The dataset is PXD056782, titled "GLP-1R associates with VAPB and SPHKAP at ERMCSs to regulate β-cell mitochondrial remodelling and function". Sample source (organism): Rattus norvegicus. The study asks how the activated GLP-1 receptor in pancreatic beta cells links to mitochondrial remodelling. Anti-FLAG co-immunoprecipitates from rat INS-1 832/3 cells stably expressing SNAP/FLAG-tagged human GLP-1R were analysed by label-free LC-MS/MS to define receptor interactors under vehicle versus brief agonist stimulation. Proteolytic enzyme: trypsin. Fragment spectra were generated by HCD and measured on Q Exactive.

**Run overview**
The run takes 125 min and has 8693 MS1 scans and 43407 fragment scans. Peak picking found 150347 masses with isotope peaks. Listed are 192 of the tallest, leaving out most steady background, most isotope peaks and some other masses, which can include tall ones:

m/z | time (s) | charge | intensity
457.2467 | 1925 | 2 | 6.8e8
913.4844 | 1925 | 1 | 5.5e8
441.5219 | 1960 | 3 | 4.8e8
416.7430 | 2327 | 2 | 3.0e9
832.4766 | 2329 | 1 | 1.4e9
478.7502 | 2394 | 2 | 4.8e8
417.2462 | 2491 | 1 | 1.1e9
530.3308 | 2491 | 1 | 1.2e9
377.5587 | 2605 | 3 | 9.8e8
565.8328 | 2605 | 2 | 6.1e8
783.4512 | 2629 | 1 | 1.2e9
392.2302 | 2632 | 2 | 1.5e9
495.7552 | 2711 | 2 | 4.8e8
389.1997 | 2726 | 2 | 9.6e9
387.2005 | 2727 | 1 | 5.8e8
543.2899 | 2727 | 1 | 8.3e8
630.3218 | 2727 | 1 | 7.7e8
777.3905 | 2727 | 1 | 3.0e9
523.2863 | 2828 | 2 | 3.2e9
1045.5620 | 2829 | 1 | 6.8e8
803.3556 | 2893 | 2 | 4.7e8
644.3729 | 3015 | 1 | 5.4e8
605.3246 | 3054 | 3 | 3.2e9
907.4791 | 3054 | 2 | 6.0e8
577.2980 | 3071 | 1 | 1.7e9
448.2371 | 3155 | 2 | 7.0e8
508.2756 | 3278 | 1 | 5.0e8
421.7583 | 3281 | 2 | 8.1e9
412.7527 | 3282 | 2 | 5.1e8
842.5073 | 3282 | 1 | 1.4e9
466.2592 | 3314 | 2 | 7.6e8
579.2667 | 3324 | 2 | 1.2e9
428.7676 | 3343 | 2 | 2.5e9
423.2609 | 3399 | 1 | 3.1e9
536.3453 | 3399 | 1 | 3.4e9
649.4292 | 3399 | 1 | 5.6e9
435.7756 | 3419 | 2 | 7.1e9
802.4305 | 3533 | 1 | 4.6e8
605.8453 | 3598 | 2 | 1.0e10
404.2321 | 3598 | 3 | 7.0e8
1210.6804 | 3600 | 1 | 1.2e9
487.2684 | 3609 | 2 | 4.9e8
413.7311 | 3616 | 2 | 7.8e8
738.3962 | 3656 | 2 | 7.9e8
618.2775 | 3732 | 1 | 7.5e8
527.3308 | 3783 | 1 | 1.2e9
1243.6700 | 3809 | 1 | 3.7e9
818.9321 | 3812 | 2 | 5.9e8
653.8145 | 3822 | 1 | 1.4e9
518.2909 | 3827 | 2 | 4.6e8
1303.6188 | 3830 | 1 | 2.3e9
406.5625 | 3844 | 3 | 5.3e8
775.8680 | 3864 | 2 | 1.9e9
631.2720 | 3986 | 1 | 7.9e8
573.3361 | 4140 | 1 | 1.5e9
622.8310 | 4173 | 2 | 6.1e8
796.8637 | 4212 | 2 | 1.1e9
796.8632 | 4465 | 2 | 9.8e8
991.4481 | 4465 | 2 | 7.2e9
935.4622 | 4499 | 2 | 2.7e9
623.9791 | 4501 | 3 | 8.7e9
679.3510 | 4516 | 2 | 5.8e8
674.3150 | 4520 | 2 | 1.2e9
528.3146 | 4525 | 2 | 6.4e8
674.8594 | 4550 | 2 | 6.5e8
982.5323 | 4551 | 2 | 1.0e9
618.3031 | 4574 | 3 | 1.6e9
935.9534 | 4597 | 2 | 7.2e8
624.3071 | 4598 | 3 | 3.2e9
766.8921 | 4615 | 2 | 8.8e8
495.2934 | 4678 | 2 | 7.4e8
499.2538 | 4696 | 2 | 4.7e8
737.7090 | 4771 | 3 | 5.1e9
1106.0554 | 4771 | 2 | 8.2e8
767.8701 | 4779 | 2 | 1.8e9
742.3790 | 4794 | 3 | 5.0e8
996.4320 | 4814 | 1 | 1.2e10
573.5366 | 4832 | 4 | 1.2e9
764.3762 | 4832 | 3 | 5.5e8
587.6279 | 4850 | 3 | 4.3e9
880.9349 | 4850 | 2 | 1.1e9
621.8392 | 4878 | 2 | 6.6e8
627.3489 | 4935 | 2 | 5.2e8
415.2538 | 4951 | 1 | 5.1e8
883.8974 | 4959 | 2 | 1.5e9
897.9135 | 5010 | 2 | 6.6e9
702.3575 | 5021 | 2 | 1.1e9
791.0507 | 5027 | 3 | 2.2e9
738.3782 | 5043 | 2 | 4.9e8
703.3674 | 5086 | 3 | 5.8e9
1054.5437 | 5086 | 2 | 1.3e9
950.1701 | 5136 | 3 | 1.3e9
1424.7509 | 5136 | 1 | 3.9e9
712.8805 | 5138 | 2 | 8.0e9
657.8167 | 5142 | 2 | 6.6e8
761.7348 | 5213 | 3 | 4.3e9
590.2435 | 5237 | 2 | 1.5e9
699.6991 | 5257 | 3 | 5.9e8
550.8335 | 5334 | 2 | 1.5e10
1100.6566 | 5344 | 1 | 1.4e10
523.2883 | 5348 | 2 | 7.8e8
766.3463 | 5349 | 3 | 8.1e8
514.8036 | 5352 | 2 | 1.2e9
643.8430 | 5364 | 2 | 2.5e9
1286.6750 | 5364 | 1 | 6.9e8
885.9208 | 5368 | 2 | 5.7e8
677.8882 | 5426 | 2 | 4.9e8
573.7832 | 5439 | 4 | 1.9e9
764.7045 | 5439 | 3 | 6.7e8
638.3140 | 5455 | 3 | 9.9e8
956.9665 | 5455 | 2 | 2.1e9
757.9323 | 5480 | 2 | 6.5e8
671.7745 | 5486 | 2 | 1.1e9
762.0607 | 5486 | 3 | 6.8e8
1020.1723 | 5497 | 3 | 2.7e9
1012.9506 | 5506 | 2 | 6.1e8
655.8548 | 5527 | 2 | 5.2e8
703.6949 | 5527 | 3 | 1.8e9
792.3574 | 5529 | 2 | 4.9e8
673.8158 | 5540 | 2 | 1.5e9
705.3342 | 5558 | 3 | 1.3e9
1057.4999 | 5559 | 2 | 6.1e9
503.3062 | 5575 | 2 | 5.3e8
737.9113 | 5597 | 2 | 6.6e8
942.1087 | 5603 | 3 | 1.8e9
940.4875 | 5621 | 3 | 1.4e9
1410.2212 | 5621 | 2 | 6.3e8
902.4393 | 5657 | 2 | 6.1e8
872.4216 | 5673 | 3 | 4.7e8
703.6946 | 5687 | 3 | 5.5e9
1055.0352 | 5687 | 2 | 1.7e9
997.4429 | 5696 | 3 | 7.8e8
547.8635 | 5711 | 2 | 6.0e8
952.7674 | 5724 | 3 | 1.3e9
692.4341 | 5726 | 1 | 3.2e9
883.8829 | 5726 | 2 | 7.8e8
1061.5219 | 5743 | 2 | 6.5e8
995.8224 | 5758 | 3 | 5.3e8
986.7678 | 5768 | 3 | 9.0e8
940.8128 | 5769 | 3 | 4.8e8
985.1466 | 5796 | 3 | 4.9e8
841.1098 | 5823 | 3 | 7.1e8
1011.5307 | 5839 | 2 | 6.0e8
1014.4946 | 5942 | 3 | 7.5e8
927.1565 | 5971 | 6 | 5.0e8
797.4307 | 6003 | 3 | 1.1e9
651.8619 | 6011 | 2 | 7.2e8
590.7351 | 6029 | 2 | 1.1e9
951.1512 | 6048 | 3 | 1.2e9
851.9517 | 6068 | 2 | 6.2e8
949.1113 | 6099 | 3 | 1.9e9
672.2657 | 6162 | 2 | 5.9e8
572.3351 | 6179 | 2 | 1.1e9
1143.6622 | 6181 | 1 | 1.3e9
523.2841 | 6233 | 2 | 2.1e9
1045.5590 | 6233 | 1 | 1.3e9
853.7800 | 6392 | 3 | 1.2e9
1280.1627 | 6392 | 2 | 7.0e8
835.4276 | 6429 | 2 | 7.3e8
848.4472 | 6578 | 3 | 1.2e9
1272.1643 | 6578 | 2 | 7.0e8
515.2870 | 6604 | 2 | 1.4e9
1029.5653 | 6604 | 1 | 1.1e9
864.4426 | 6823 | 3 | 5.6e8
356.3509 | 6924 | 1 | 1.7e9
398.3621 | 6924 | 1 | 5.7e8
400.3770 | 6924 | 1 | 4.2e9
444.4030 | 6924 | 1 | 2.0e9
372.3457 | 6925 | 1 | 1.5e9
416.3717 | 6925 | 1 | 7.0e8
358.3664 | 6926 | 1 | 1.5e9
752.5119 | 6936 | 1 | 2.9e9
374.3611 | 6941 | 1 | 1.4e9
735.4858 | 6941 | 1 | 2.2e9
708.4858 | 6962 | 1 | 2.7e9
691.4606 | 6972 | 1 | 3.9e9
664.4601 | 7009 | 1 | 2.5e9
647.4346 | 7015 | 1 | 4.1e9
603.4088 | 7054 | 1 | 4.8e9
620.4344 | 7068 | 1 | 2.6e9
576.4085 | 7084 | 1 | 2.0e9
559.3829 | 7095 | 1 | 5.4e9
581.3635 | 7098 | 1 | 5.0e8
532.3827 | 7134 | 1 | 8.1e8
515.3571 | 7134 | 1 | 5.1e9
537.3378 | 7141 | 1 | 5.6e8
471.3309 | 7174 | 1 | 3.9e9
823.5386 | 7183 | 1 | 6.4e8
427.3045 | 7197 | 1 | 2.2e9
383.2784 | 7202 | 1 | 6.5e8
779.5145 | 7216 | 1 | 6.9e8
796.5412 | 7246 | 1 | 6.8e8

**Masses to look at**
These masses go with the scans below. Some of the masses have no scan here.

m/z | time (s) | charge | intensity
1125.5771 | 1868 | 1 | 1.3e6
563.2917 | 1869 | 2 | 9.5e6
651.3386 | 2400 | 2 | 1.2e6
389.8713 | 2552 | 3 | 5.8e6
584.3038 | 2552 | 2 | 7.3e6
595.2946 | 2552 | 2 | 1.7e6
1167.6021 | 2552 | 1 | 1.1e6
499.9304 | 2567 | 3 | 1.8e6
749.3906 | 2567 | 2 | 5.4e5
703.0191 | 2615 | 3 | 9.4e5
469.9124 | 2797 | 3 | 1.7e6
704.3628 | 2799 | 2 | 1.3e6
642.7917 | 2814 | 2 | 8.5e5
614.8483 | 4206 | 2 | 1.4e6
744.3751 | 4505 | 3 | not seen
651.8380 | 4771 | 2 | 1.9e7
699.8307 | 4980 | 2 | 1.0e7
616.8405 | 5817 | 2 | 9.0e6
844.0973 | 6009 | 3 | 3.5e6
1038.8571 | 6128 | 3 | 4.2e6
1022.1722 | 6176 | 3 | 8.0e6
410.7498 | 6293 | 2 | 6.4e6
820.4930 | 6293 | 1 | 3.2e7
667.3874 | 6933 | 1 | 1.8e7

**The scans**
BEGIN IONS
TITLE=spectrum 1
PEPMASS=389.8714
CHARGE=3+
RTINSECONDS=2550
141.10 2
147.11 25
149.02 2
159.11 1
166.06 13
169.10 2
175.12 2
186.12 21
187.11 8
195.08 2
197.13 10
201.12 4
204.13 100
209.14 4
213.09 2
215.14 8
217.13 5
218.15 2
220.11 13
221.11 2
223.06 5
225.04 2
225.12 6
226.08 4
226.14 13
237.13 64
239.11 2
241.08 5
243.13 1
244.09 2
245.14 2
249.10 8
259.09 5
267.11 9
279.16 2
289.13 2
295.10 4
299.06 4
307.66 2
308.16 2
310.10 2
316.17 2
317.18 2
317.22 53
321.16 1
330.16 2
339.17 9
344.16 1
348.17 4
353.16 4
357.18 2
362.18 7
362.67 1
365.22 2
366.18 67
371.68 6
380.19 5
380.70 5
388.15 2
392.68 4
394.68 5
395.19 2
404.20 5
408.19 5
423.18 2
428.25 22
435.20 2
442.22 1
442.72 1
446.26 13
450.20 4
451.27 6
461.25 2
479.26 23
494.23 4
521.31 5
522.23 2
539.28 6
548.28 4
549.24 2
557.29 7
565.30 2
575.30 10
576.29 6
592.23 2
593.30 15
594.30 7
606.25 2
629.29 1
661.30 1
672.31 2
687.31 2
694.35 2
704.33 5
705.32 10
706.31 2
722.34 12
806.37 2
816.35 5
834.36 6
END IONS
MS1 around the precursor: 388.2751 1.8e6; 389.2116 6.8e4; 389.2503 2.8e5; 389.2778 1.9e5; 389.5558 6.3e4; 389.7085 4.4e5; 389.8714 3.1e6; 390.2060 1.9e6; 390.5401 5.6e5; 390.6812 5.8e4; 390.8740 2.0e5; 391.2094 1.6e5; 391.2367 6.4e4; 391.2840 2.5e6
Best hit: VHELNEEIGK
Probability correct: 0.99
Alternatives: none
Peak labels:
mz,ion
147.11,y1
159.11,y3^2+
186.12,y2-18
187.11,y2-17
204.13,y2
209.14,a2
215.14,int. EL-28
225.12,int. EL-18
226.08,int. NE-18
237.13,b2
239.11,int. HE-28
241.08,int. EE-18
243.13,int. EL
244.09,int. NE
249.10,int. HE-18
259.09,int. EE
267.11,int. HE
317.22,y3
339.17,int. ELN-18
348.17,b3-18
353.16,b6-17^2+
357.18,int. ELN
362.18,int. HEL-18
366.18,b3
380.19,int. HEL
428.25,y4-18
446.26,y4
451.27,a4
461.25,b4-18
479.26,b4
494.23,int. HELN
557.29,y5-18
565.30,a5
575.30,y5
593.30,b5
672.31,y6-17
694.35,a6
704.33,b6-18
705.32,b6-17
722.34,b6
834.36,b7-17

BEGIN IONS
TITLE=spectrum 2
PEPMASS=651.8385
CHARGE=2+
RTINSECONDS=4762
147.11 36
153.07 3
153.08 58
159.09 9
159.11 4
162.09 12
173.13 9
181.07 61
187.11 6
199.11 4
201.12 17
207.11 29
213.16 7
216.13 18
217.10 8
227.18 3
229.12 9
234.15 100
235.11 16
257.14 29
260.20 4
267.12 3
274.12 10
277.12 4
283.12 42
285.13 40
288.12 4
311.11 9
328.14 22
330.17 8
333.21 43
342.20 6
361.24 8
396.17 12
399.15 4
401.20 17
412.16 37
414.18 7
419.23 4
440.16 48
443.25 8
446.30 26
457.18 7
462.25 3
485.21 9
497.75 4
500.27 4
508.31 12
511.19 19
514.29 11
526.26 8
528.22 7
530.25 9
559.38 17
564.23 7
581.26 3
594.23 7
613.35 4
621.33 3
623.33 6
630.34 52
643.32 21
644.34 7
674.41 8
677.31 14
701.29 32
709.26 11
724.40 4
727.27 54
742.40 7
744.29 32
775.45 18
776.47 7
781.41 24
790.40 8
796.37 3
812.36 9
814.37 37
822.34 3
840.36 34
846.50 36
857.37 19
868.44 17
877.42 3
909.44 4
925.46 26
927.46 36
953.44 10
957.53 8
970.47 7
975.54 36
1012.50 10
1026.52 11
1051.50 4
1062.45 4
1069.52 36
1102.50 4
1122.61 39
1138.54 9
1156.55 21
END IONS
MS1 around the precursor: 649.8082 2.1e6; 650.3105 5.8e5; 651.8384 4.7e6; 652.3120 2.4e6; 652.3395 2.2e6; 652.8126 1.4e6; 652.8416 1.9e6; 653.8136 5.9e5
Best hit: [Carbamyl]-HFEATDILVSK
Probability correct: 0.80
Alternatives: none
Peak labels:
mz,ion
147.11,y1
153.08,a1
159.11,int. VS-28
181.07,b1
187.11,int. VS
201.12,int. DI-28
213.16,int. LV
216.13,y2-18
227.18,int. IL
229.12,int. DI
234.15,y2
277.12,int. FE
288.12,int. ATD
328.14,b2
330.17,int. TDI
333.21,y3
342.20,int. DIL
401.20,int. ATDI
443.25,int. TDIL
446.30,y4
457.18,b3
528.22,b4
559.38,y5
643.32,p-17^2+
674.41,y6
744.29,b6
775.45,y7
846.50,y8
857.37,b7
957.53,y9-18
970.47,b8
975.54,y9
1122.61,y10
1138.54,b10-18

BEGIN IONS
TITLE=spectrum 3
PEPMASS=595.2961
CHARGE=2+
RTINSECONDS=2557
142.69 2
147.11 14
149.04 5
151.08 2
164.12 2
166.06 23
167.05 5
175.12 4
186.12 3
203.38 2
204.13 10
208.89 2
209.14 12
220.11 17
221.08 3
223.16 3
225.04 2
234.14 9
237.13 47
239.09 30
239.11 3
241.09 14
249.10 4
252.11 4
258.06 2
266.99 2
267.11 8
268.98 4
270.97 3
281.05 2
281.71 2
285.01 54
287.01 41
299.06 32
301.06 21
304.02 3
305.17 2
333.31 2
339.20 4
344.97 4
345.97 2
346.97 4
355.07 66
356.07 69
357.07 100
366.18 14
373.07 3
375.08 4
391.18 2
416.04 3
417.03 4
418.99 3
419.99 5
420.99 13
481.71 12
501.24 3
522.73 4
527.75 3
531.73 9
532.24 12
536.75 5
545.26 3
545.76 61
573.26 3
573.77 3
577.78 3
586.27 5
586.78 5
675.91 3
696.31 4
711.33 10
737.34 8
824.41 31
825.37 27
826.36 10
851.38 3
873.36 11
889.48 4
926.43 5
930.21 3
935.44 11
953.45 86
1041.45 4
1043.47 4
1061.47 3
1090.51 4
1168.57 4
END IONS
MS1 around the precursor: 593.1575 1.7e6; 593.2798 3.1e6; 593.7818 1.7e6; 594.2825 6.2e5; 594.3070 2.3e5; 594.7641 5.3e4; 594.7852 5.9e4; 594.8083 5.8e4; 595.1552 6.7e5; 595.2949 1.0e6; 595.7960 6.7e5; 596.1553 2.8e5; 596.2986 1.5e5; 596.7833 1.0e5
Best hit: unidentified

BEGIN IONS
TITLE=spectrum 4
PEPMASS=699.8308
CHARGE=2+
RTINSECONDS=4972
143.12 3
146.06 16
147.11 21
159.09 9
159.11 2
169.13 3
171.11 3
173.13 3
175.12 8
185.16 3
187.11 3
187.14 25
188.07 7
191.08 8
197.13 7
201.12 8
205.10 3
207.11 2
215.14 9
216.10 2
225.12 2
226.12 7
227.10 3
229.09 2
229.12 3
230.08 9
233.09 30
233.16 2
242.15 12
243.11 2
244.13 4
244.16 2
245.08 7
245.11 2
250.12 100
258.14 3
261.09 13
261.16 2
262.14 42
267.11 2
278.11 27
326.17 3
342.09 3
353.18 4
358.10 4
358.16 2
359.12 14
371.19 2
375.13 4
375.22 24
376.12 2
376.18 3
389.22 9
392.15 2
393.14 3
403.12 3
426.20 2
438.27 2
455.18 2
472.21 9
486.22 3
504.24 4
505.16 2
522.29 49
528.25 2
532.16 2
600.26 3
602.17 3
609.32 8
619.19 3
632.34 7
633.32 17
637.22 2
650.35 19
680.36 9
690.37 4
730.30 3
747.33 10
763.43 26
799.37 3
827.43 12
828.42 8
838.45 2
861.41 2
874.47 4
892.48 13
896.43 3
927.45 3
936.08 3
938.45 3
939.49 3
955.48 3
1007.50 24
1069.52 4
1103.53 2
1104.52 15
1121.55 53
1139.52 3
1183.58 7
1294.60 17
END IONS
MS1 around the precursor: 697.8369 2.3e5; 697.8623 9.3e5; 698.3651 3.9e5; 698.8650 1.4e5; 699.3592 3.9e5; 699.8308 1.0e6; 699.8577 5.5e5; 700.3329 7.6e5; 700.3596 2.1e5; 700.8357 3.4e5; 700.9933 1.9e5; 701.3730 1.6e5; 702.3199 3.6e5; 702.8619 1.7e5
Best hit: NYNDELQFLDK
Probability correct: 0.99
Alternatives: none
Peak labels:
mz,ion
147.11,y1
201.12,int. LD-28
229.12,int. LD
230.08,int. ND
233.16,int. FL-28
242.15,int. LQ
244.13,y2-18
245.08,int. DE
245.11,y2-17
250.12,a2
261.09,b2-17
261.16,int. FL
262.14,y2
278.11,b2
353.18,int. ELQ-18
358.16,int. DEL
359.12,int. NDE
371.19,int. ELQ
375.13,b3-17
375.22,y3
376.18,int. FLD
389.22,int. LQF
392.15,b3
393.14,int. YND
472.21,int. NDEL
504.24,int. QFLD
522.29,y4
619.19,b5-17
632.34,y5-18
633.32,y5-17
650.35,y5
763.43,y6
874.47,y7-18
892.48,y7
1007.50,y8
1103.53,y9-18
1104.52,y9-17
1121.55,y9

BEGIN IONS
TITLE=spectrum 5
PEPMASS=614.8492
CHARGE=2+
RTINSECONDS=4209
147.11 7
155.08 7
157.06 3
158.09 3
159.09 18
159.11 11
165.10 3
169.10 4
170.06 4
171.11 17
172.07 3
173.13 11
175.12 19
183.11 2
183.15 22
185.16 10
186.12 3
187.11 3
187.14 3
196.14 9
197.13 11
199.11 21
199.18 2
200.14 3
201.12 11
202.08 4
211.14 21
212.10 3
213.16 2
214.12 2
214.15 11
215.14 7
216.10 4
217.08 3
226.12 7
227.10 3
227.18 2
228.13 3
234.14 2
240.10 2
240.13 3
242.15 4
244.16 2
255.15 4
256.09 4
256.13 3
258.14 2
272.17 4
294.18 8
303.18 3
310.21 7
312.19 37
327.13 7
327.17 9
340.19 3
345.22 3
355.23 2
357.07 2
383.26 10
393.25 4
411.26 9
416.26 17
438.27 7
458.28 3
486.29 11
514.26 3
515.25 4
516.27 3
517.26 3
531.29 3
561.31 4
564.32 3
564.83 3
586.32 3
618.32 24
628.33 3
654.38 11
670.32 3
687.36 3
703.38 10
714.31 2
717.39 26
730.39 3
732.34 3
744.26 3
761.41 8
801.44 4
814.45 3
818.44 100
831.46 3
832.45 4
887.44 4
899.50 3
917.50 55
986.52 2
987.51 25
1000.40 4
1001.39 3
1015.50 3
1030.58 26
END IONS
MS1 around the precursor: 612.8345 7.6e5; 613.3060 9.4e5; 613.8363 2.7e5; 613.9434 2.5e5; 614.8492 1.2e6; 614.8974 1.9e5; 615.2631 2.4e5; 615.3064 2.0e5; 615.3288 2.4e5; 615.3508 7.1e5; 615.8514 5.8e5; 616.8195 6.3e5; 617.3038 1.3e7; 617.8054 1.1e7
Best hit: TPLVTVSDLQR
Probability correct: 0.99
Alternatives: none
Peak labels:
mz,ion
158.09,y1-17
159.11,int. VS-28
169.10,int. VS-18
171.11,a2
173.13,int. VT-28
175.12,y1
183.11,int. VT-18
183.15,int. PL-28
185.16,int. LV-28
187.11,int. VS
199.11,b2
201.12,int. VT
211.14,int. PL
213.16,int. LV
214.15,int. LQ-28
242.15,int. LQ
294.18,b3-18
303.18,y2
310.21,int. PLV
312.19,b3
383.26,a4
393.25,b4-18
411.26,b4
416.26,y3
514.26,y4-17
531.29,y4
564.32,y10^2+
618.32,y5
717.39,y6
818.44,y7
899.50,y8-18
917.50,y8
1030.58,y9

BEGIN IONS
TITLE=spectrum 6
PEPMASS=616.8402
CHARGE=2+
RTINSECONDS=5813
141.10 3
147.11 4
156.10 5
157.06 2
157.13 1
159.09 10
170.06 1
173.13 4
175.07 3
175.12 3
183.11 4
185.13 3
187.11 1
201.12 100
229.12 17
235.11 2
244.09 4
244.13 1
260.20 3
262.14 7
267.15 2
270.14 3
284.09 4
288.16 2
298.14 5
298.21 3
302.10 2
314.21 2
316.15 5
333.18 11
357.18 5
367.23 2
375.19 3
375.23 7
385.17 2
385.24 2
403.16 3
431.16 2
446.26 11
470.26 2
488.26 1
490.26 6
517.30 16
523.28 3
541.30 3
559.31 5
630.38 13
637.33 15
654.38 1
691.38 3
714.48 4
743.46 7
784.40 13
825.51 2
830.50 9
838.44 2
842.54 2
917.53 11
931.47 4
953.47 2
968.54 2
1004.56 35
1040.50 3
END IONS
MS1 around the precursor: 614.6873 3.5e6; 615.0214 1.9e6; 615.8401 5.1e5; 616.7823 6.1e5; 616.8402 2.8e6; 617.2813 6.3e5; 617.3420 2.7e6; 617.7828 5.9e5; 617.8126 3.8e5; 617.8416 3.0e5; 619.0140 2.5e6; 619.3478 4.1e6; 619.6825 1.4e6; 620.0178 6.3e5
Best hit: DISSSLIALADK
Probability correct: 0.99
Alternatives: none
Peak labels:
mz,ion
147.11,y1
157.06,int. SS-18
157.13,int. IA-28
175.07,int. SS
185.13,int. IA
201.12,a2
229.12,b2
244.13,y2-18
262.14,y2
288.16,a3
298.14,b3-18
298.21,int. LIA
314.21,int. SLI
316.15,b3
333.18,y3
375.19,int. ISSS
385.17,b4-18
385.24,int. SLIA
446.26,y4
517.30,y5
630.38,y6
743.46,y7
830.50,y8
917.53,y9
1004.56,y10

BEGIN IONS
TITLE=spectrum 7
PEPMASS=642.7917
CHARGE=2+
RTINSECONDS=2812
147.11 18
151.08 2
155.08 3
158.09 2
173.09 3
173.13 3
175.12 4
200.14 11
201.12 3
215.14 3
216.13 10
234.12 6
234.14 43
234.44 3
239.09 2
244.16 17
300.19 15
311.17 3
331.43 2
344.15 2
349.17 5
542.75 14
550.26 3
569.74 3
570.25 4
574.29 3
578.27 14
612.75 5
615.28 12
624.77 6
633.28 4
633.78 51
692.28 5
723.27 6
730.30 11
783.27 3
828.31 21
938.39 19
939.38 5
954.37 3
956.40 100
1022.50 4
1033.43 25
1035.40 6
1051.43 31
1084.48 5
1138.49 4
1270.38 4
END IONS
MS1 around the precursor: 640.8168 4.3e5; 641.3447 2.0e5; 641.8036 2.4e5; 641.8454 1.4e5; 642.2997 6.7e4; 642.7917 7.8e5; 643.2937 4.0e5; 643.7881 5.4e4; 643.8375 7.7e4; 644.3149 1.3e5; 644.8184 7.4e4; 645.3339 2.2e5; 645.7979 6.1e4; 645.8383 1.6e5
Best hit: EAKPEDLMDSK with a sodium ion in place of a proton (+21.982 Da) (unlocalised)
Probability correct: 0.90
Alternatives: none
Peak labels:
mz,ion
147.11,y1
173.09,a2
200.14,int. AK
216.13,y2-18
234.14,y2
311.17,b3-18
349.17,y3
542.75,y9^2+
569.74,b10^2+
578.27,y10^2+
633.78,p-18^2+
692.28,b6
723.27,int. PED[Cation:Na]LMD
730.30,y6
938.39,y8-18
939.38,y8-17
956.40,y8
1033.43,b9-18
1051.43,b9
1084.48,y9

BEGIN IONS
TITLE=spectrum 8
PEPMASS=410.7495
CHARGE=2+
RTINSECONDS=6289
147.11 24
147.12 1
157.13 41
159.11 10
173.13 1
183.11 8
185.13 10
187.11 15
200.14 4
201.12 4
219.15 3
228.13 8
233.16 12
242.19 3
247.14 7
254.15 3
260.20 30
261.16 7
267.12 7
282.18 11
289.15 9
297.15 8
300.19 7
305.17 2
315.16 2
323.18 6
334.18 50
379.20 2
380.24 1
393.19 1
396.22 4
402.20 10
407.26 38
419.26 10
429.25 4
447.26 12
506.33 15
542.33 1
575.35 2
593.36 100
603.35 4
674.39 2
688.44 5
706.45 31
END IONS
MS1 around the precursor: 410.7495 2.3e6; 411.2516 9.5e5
Best hit: NISVIFK
Probability correct: 0.85
Alternatives: NISVFIK (confidence 0.10)
The order of two neighbouring residues is in doubt.
Peak labels for the leading candidate:
mz,ion
147.11,y1
159.11,int. SV-28
173.13,int. IS-28
183.11,int. IS-18
187.11,int. SV
200.14,a2
201.12,int. IS
228.13,b2
233.16,int. IF-28
261.16,int. IF
282.18,int. ISV-18
297.15,b3-18
300.19,int. ISV
315.16,b3
396.22,b4-18
407.26,y3
447.26,int. SVIF
506.33,y4
575.35,y5-18
593.36,y5
674.39,b6
688.44,y6-18
706.45,y6

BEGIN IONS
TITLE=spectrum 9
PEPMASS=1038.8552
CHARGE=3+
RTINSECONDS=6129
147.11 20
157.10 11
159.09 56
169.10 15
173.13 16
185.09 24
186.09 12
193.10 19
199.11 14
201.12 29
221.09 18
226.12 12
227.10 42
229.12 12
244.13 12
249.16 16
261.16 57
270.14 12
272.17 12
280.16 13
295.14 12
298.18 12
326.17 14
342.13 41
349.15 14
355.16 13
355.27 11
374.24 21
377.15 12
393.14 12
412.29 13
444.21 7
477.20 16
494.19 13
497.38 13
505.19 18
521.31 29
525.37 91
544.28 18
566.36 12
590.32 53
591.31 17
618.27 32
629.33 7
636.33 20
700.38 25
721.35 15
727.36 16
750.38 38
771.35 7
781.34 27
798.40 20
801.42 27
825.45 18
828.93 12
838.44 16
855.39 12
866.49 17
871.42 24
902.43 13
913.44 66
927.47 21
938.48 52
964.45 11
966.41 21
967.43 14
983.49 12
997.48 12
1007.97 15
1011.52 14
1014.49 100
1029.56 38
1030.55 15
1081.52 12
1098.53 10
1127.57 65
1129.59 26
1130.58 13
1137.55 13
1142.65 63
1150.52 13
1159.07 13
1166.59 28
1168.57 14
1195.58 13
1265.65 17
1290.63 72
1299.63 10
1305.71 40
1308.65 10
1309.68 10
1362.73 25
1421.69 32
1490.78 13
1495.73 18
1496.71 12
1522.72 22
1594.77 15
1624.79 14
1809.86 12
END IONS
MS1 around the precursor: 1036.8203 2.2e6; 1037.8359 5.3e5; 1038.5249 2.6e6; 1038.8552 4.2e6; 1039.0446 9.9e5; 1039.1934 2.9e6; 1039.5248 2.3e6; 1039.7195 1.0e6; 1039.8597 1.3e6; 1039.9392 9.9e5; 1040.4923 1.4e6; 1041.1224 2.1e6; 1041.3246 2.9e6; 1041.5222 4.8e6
Best hit: KLLGLPEDYLYGQTTMYLTYNDFINK isolated at M+1
Probability correct: 0.98
Alternatives: none
Peak labels:
mz,ion
147.11,y1
244.13,y2-17
261.16,y2
342.13,int. PED
349.15,int. YGQ
355.27,b3
374.24,y3
377.15,int. NDF
393.14,int. YND
412.29,b4
494.19,int. TYND
497.38,a5
505.19,int. PEDY
521.31,y4
525.37,b5
618.27,int. PEDYL
636.33,y5
750.38,y6
781.34,int. PEDYLY
838.44,b15-17^2+
866.49,b8
913.44,y7
1014.49,y8
1029.56,b9
1127.57,y9
1142.65,b10
1290.63,y10
1305.71,b11
1362.73,b12
1421.69,y11
1490.78,b13
1522.72,y12

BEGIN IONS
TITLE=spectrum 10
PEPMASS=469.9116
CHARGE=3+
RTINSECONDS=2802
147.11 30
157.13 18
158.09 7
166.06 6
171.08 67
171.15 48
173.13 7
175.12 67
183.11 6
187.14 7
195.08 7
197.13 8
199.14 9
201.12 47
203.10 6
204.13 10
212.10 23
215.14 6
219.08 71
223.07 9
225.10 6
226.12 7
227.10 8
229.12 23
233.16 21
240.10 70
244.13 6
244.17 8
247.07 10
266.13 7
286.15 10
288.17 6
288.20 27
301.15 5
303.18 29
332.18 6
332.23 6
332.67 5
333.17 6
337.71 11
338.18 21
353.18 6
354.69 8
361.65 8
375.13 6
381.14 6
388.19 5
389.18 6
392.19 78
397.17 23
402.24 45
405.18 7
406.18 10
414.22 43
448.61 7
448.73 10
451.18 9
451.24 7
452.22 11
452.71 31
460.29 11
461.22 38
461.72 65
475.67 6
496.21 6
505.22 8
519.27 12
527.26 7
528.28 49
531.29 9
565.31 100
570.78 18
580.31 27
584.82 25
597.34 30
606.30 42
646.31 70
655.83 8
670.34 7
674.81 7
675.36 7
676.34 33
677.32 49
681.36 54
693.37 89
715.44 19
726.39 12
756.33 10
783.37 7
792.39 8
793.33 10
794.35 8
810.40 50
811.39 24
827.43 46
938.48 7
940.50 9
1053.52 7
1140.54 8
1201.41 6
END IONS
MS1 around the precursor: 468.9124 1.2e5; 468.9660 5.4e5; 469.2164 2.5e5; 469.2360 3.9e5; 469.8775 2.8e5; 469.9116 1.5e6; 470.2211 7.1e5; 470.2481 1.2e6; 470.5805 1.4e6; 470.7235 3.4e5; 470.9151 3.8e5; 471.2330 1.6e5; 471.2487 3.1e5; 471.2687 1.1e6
Best hit: [Gln->pyro-Glu]-QQLDLTEHQGKK
Probability correct: 0.99
Alternatives: none
Peak labels:
mz,ion
147.11,y1
212.10,a2
223.07,b2-17
240.10,b2
332.23,y3
353.18,b3
354.69,y6-18^2+
414.22,y7^2+
451.18,b4-17
451.24,int. HQGK
460.29,y4
519.27,y9-18^2+
528.28,y9^2+
584.82,y10^2+
597.34,y5
726.39,y6
794.35,b7-17
810.40,y7-17
811.39,b7
827.43,y7
940.50,y8

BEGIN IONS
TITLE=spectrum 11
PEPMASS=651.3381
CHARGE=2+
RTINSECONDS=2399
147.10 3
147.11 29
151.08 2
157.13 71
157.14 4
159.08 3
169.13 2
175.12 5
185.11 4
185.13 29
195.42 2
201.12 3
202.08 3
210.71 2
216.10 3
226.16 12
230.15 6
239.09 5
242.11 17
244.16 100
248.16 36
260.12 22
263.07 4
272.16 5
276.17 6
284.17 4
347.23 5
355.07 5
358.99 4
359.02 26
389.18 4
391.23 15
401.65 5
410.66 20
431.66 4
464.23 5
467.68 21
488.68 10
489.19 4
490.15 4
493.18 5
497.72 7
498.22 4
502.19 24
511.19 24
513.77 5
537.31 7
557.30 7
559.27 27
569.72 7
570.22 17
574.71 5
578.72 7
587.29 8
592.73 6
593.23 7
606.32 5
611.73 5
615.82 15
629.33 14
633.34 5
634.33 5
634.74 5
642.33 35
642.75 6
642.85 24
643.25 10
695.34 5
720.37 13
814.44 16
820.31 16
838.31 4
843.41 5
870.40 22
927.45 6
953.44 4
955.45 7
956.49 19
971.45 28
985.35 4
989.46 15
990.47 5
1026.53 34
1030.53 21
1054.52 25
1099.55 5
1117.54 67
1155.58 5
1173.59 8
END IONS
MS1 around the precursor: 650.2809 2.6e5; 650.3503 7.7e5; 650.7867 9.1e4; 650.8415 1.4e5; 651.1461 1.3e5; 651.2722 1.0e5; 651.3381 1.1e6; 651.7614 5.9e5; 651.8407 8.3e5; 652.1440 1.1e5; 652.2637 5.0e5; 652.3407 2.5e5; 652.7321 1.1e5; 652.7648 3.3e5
Best hit: ALSSEGKPYVTK, carrying a sodium ion in place of a proton (+21.982 Da) at an undetermined site
Probability correct: 0.90
Alternatives: none
Peak labels:
mz,ion
147.11,y1
157.13,a2
185.13,b2
201.12,int. LS
226.16,int. KP
230.15,y2-18
244.16,a3
248.16,y2
272.16,b3
347.23,y3
559.27,y10^2+
615.82,y11^2+
642.33,p-18^2+
695.34,b7
927.45,a9
955.45,b9
1026.53,a10
1030.53,y9
1054.52,b10
1099.55,y10-18
1117.54,y10
1155.58,b11

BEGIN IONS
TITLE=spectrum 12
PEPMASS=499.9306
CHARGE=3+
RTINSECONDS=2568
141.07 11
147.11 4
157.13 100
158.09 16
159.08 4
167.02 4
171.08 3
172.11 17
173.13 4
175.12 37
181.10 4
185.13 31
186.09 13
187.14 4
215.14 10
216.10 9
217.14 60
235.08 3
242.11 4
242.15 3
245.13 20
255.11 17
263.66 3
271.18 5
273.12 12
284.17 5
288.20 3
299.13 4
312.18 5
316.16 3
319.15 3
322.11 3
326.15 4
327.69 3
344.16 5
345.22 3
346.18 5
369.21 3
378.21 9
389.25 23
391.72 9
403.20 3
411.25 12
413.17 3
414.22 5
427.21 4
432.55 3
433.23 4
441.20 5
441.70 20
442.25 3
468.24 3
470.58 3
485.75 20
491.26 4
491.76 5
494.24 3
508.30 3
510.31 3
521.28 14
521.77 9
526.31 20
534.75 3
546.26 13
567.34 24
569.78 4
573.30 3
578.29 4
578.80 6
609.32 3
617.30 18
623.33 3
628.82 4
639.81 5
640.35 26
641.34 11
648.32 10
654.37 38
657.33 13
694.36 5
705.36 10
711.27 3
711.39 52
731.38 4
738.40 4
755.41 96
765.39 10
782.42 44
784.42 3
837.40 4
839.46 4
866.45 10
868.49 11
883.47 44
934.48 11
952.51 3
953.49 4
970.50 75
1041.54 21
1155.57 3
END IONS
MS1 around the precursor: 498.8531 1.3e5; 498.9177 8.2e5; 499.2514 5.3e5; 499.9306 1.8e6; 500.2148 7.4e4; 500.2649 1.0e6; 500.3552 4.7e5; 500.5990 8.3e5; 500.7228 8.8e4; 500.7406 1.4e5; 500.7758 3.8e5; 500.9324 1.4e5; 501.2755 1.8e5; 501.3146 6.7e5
Best hit: ALGTNASTAANHTLR
Probability correct: 0.99
Alternatives: none
Peak labels:
mz,ion
141.07,int. GT-18
157.13,a2
158.09,y1-17
159.08,int. GT
175.12,y1
185.13,b2
186.09,int. NA
187.14,int. TL-28
215.14,int. TL
216.10,int. TN
242.15,b3
255.11,int. GTN-18
263.66,y4^2+
271.18,y2-17
273.12,int. GTN
288.20,y2
344.16,int. GTNA
389.25,y3
391.72,y7^2+
433.23,y8-18^2+
485.75,y9^2+
508.30,y4-18
521.28,y10^2+
526.31,y4
546.26,b12-18^2+
569.78,y11-17^2+
578.29,y11^2+
623.33,y5-17
628.82,y12^2+
640.35,y5
648.32,y13-18^2+
657.33,y13^2+
694.36,y6-17
705.36,y14-17^2+
711.39,y6
782.42,y7
866.45,y8-17
883.47,y8
970.50,y9
1041.54,y10
1155.57,y11

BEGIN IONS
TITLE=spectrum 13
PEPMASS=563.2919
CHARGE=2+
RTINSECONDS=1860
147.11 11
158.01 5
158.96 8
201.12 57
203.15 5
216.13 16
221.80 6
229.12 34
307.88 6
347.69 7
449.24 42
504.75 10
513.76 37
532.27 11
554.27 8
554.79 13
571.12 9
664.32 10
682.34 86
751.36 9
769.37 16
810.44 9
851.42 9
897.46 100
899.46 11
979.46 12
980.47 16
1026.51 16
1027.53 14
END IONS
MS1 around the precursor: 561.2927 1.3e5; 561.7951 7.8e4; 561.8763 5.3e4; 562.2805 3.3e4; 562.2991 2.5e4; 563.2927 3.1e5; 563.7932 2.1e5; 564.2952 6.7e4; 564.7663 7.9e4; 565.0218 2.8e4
Best hit: VESKPSVTEK + a sodium ion in place of a proton (+21.982 Da) (site open)
Probability correct: 0.90
Alternatives: none
Peak labels:
mz,ion
147.11,y1
201.12,a2
216.13,int. SK
229.12,b2
449.24,y8^2+
504.75,y9-18^2+
513.76,y9^2+
554.79,p-17^2+
664.32,y6-18
682.34,y6
810.44,y7
897.46,y8
979.46,b9
1026.51,y9

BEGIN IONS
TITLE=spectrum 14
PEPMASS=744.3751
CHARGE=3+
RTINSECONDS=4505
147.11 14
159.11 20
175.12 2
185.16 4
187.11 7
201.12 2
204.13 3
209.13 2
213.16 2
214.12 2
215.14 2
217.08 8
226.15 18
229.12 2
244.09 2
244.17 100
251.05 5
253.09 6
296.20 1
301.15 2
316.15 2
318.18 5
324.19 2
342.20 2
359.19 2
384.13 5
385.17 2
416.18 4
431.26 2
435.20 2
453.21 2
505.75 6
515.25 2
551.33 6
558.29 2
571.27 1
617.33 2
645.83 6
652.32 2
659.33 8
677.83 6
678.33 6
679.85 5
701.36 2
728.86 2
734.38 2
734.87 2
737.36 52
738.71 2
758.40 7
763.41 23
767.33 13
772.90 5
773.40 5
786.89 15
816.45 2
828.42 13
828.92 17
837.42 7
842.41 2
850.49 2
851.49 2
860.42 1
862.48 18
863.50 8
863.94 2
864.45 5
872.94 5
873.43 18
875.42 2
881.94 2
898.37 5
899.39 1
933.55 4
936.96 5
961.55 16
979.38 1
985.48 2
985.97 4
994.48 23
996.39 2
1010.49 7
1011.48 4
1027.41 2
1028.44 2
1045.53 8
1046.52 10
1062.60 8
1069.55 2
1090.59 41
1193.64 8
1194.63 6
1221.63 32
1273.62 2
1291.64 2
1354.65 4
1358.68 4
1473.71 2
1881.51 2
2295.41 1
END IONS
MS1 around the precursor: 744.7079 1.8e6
Best hit: [Gln->pyro-Glu]-QLVARPDVVEMHDVTAQDPK
Probability correct: 0.99
Alternatives: none
Peak labels:
mz,ion
147.11,y1
185.16,int. LV-28
201.12,int. VT
213.16,int. LV
226.15,y2-18
229.12,int. VE
244.09,int. QD
244.17,y2
253.09,int. HD
296.20,a3
301.15,int. TAQ
316.15,int. DVT
324.19,b3
359.19,y3
384.13,int. MHD
416.18,int. TAQD
453.21,int. HDVT
505.75,y9^2+
551.33,b5
558.29,y5
571.27,y10^2+
659.33,y6
679.85,b12^2+
737.36,b13^2+
758.40,y7
763.41,b7
786.89,b14^2+
828.42,b15-18^2+
828.92,b15-18^2+ M+1
837.42,b15^2+
862.48,b8
863.94,b16-18^2+
872.94,b16^2+
873.43,y8
933.55,a9
936.96,b17^2+
961.55,b9
985.48,b18-18^2+
985.97,b18-17^2+
994.48,b18^2+
1010.49,y9
1090.59,b10
1193.64,a11
1221.63,b11
1358.68,b12
1473.71,b13

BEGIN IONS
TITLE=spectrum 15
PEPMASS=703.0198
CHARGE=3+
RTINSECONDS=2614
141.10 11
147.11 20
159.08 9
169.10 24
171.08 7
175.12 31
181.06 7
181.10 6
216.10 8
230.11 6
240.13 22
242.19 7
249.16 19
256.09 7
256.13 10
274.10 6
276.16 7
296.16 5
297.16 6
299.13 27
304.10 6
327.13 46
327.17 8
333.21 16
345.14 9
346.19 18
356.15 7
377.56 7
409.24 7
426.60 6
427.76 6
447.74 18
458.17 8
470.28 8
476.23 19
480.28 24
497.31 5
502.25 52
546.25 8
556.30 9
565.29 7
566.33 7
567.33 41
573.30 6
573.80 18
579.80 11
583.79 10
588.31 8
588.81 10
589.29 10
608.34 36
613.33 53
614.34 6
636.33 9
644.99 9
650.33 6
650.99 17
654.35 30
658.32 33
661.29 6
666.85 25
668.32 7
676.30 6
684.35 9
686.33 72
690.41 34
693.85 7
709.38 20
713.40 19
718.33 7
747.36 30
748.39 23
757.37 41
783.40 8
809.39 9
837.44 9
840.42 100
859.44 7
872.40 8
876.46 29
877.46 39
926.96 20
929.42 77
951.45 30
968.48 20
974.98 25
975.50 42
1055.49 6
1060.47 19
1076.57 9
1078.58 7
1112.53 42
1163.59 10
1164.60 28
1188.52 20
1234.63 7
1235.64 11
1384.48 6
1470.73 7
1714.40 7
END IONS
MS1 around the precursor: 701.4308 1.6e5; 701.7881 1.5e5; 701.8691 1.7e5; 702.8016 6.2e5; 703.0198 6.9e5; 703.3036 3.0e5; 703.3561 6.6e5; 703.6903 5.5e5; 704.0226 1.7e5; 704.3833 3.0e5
Best hit: SAPPTLAQTQGSQGESPHSVK
Probability correct: 0.99
Alternatives: none
Peak labels:
mz,ion
147.11,y1
159.08,b2
256.13,b3
296.16,int. PPT
333.21,y3
409.24,int. PPTL
470.28,y4
476.23,y9-17^2+
480.28,int. PPTLA
567.33,y5
608.34,int. PPTLAQ
636.33,y6-18
650.33,y19^3+
654.35,y6
748.39,b8-18
783.40,y7
840.42,y8
951.45,y9-17
968.48,y9
974.98,y19^2+
1055.49,y10
1112.53,y11
Looks chimeric with: ESGAMGDAPSPEEK, charge 2, m/z 702.80; its peaks: b3 274.10, y2 276.16, b4 345.14, y4 502.25, y6 686.33, y8 872.40, y9 929.42, y10 1060.47, y12 1188.52

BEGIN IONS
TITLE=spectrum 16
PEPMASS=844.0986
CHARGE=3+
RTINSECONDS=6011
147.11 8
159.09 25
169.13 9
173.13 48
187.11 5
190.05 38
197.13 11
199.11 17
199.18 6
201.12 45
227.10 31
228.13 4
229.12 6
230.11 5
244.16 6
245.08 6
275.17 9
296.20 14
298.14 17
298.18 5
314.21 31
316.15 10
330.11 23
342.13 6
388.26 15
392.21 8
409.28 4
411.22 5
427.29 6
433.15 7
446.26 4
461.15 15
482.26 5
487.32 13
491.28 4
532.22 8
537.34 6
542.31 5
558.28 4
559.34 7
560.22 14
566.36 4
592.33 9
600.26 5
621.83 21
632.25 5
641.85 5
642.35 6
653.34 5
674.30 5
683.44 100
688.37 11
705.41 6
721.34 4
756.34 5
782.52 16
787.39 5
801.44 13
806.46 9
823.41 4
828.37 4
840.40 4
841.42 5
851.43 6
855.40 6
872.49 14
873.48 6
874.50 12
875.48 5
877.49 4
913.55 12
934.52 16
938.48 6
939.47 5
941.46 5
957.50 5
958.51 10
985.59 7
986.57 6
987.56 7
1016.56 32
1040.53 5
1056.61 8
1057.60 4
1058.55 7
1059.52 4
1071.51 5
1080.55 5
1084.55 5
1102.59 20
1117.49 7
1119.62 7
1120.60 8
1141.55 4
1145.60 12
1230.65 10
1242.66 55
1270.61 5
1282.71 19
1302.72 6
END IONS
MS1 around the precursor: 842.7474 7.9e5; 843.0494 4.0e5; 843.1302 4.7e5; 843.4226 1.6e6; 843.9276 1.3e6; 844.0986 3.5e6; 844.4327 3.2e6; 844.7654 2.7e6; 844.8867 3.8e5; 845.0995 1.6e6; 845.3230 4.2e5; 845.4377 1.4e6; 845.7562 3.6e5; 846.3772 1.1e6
Best hit: SILIDESTQATEPECMVPVVLGAK
Probability correct: 0.99
Alternatives: none
Peak labels:
mz,ion
147.11,y1
169.13,int. VP-28
173.13,a2
197.13,int. VP
199.11,int. EP-28
201.12,b2
227.10,int. EP
229.12,int. ID
230.11,int. TQ
244.16,y5^2+
245.08,int. DE
275.17,y3
296.20,b3-18
314.21,b3
330.11,int. PEC
388.26,y4
409.28,b4-18
427.29,b4
433.15,int. DEST
461.15,int. PECM
487.32,y5
537.34,int. PVVLGA
560.22,int. PECMV
621.83,y12^2+
683.44,y7
782.52,y8
841.42,b8-18
913.55,y9
1016.56,y10
1040.53,b10-18
1145.60,y11
1242.66,y12
1270.61,b12-18

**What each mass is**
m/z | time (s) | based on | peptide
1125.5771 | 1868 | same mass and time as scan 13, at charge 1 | VESKPSVTEK with a sodium ion in place of a proton (+21.982 Da); the site is not settled
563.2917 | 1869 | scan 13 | VESKPSVTEK with a sodium ion in place of a proton (+21.982 Da) (unlocalised)
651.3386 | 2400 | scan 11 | ALSSEGKPYVTK with a sodium ion in place of a proton (+21.982 Da); the site is not settled
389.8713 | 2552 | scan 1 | VHELNEEIGK
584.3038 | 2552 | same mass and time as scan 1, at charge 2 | VHELNEEIGK
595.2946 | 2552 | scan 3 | unknown
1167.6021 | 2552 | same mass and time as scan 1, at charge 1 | VHELNEEIGK
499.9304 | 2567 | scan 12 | ALGTNASTAANHTLR
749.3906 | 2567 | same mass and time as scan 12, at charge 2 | ALGTNASTAANHTLR
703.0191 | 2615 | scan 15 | SAPPTLAQTQGSQGESPHSVK
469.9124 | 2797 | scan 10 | [Gln->pyro-Glu]-QQLDLTEHQGKK
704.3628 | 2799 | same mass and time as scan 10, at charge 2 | [Gln->pyro-Glu]-QQLDLTEHQGKK
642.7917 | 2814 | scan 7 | EAKPEDLMDSK + a sodium ion in place of a proton (+21.982 Da) (site open)
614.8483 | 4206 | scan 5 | TPLVTVSDLQR
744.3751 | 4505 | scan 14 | [Gln->pyro-Glu]-QLVARPDVVEMHDVTAQDPK
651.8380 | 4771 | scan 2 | [Carbamyl]-HFEATDILVSK (uncertain)
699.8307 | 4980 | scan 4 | NYNDELQFLDK
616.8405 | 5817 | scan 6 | DISSSLIALADK
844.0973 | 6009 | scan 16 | SILIDESTQATEPECMVPVVLGAK
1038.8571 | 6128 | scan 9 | KLLGLPEDYLYGQTTMYLTYNDFINK isolated at M+1
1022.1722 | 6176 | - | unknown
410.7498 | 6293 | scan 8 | NISVIFK
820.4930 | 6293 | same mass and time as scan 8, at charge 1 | NISVIFK
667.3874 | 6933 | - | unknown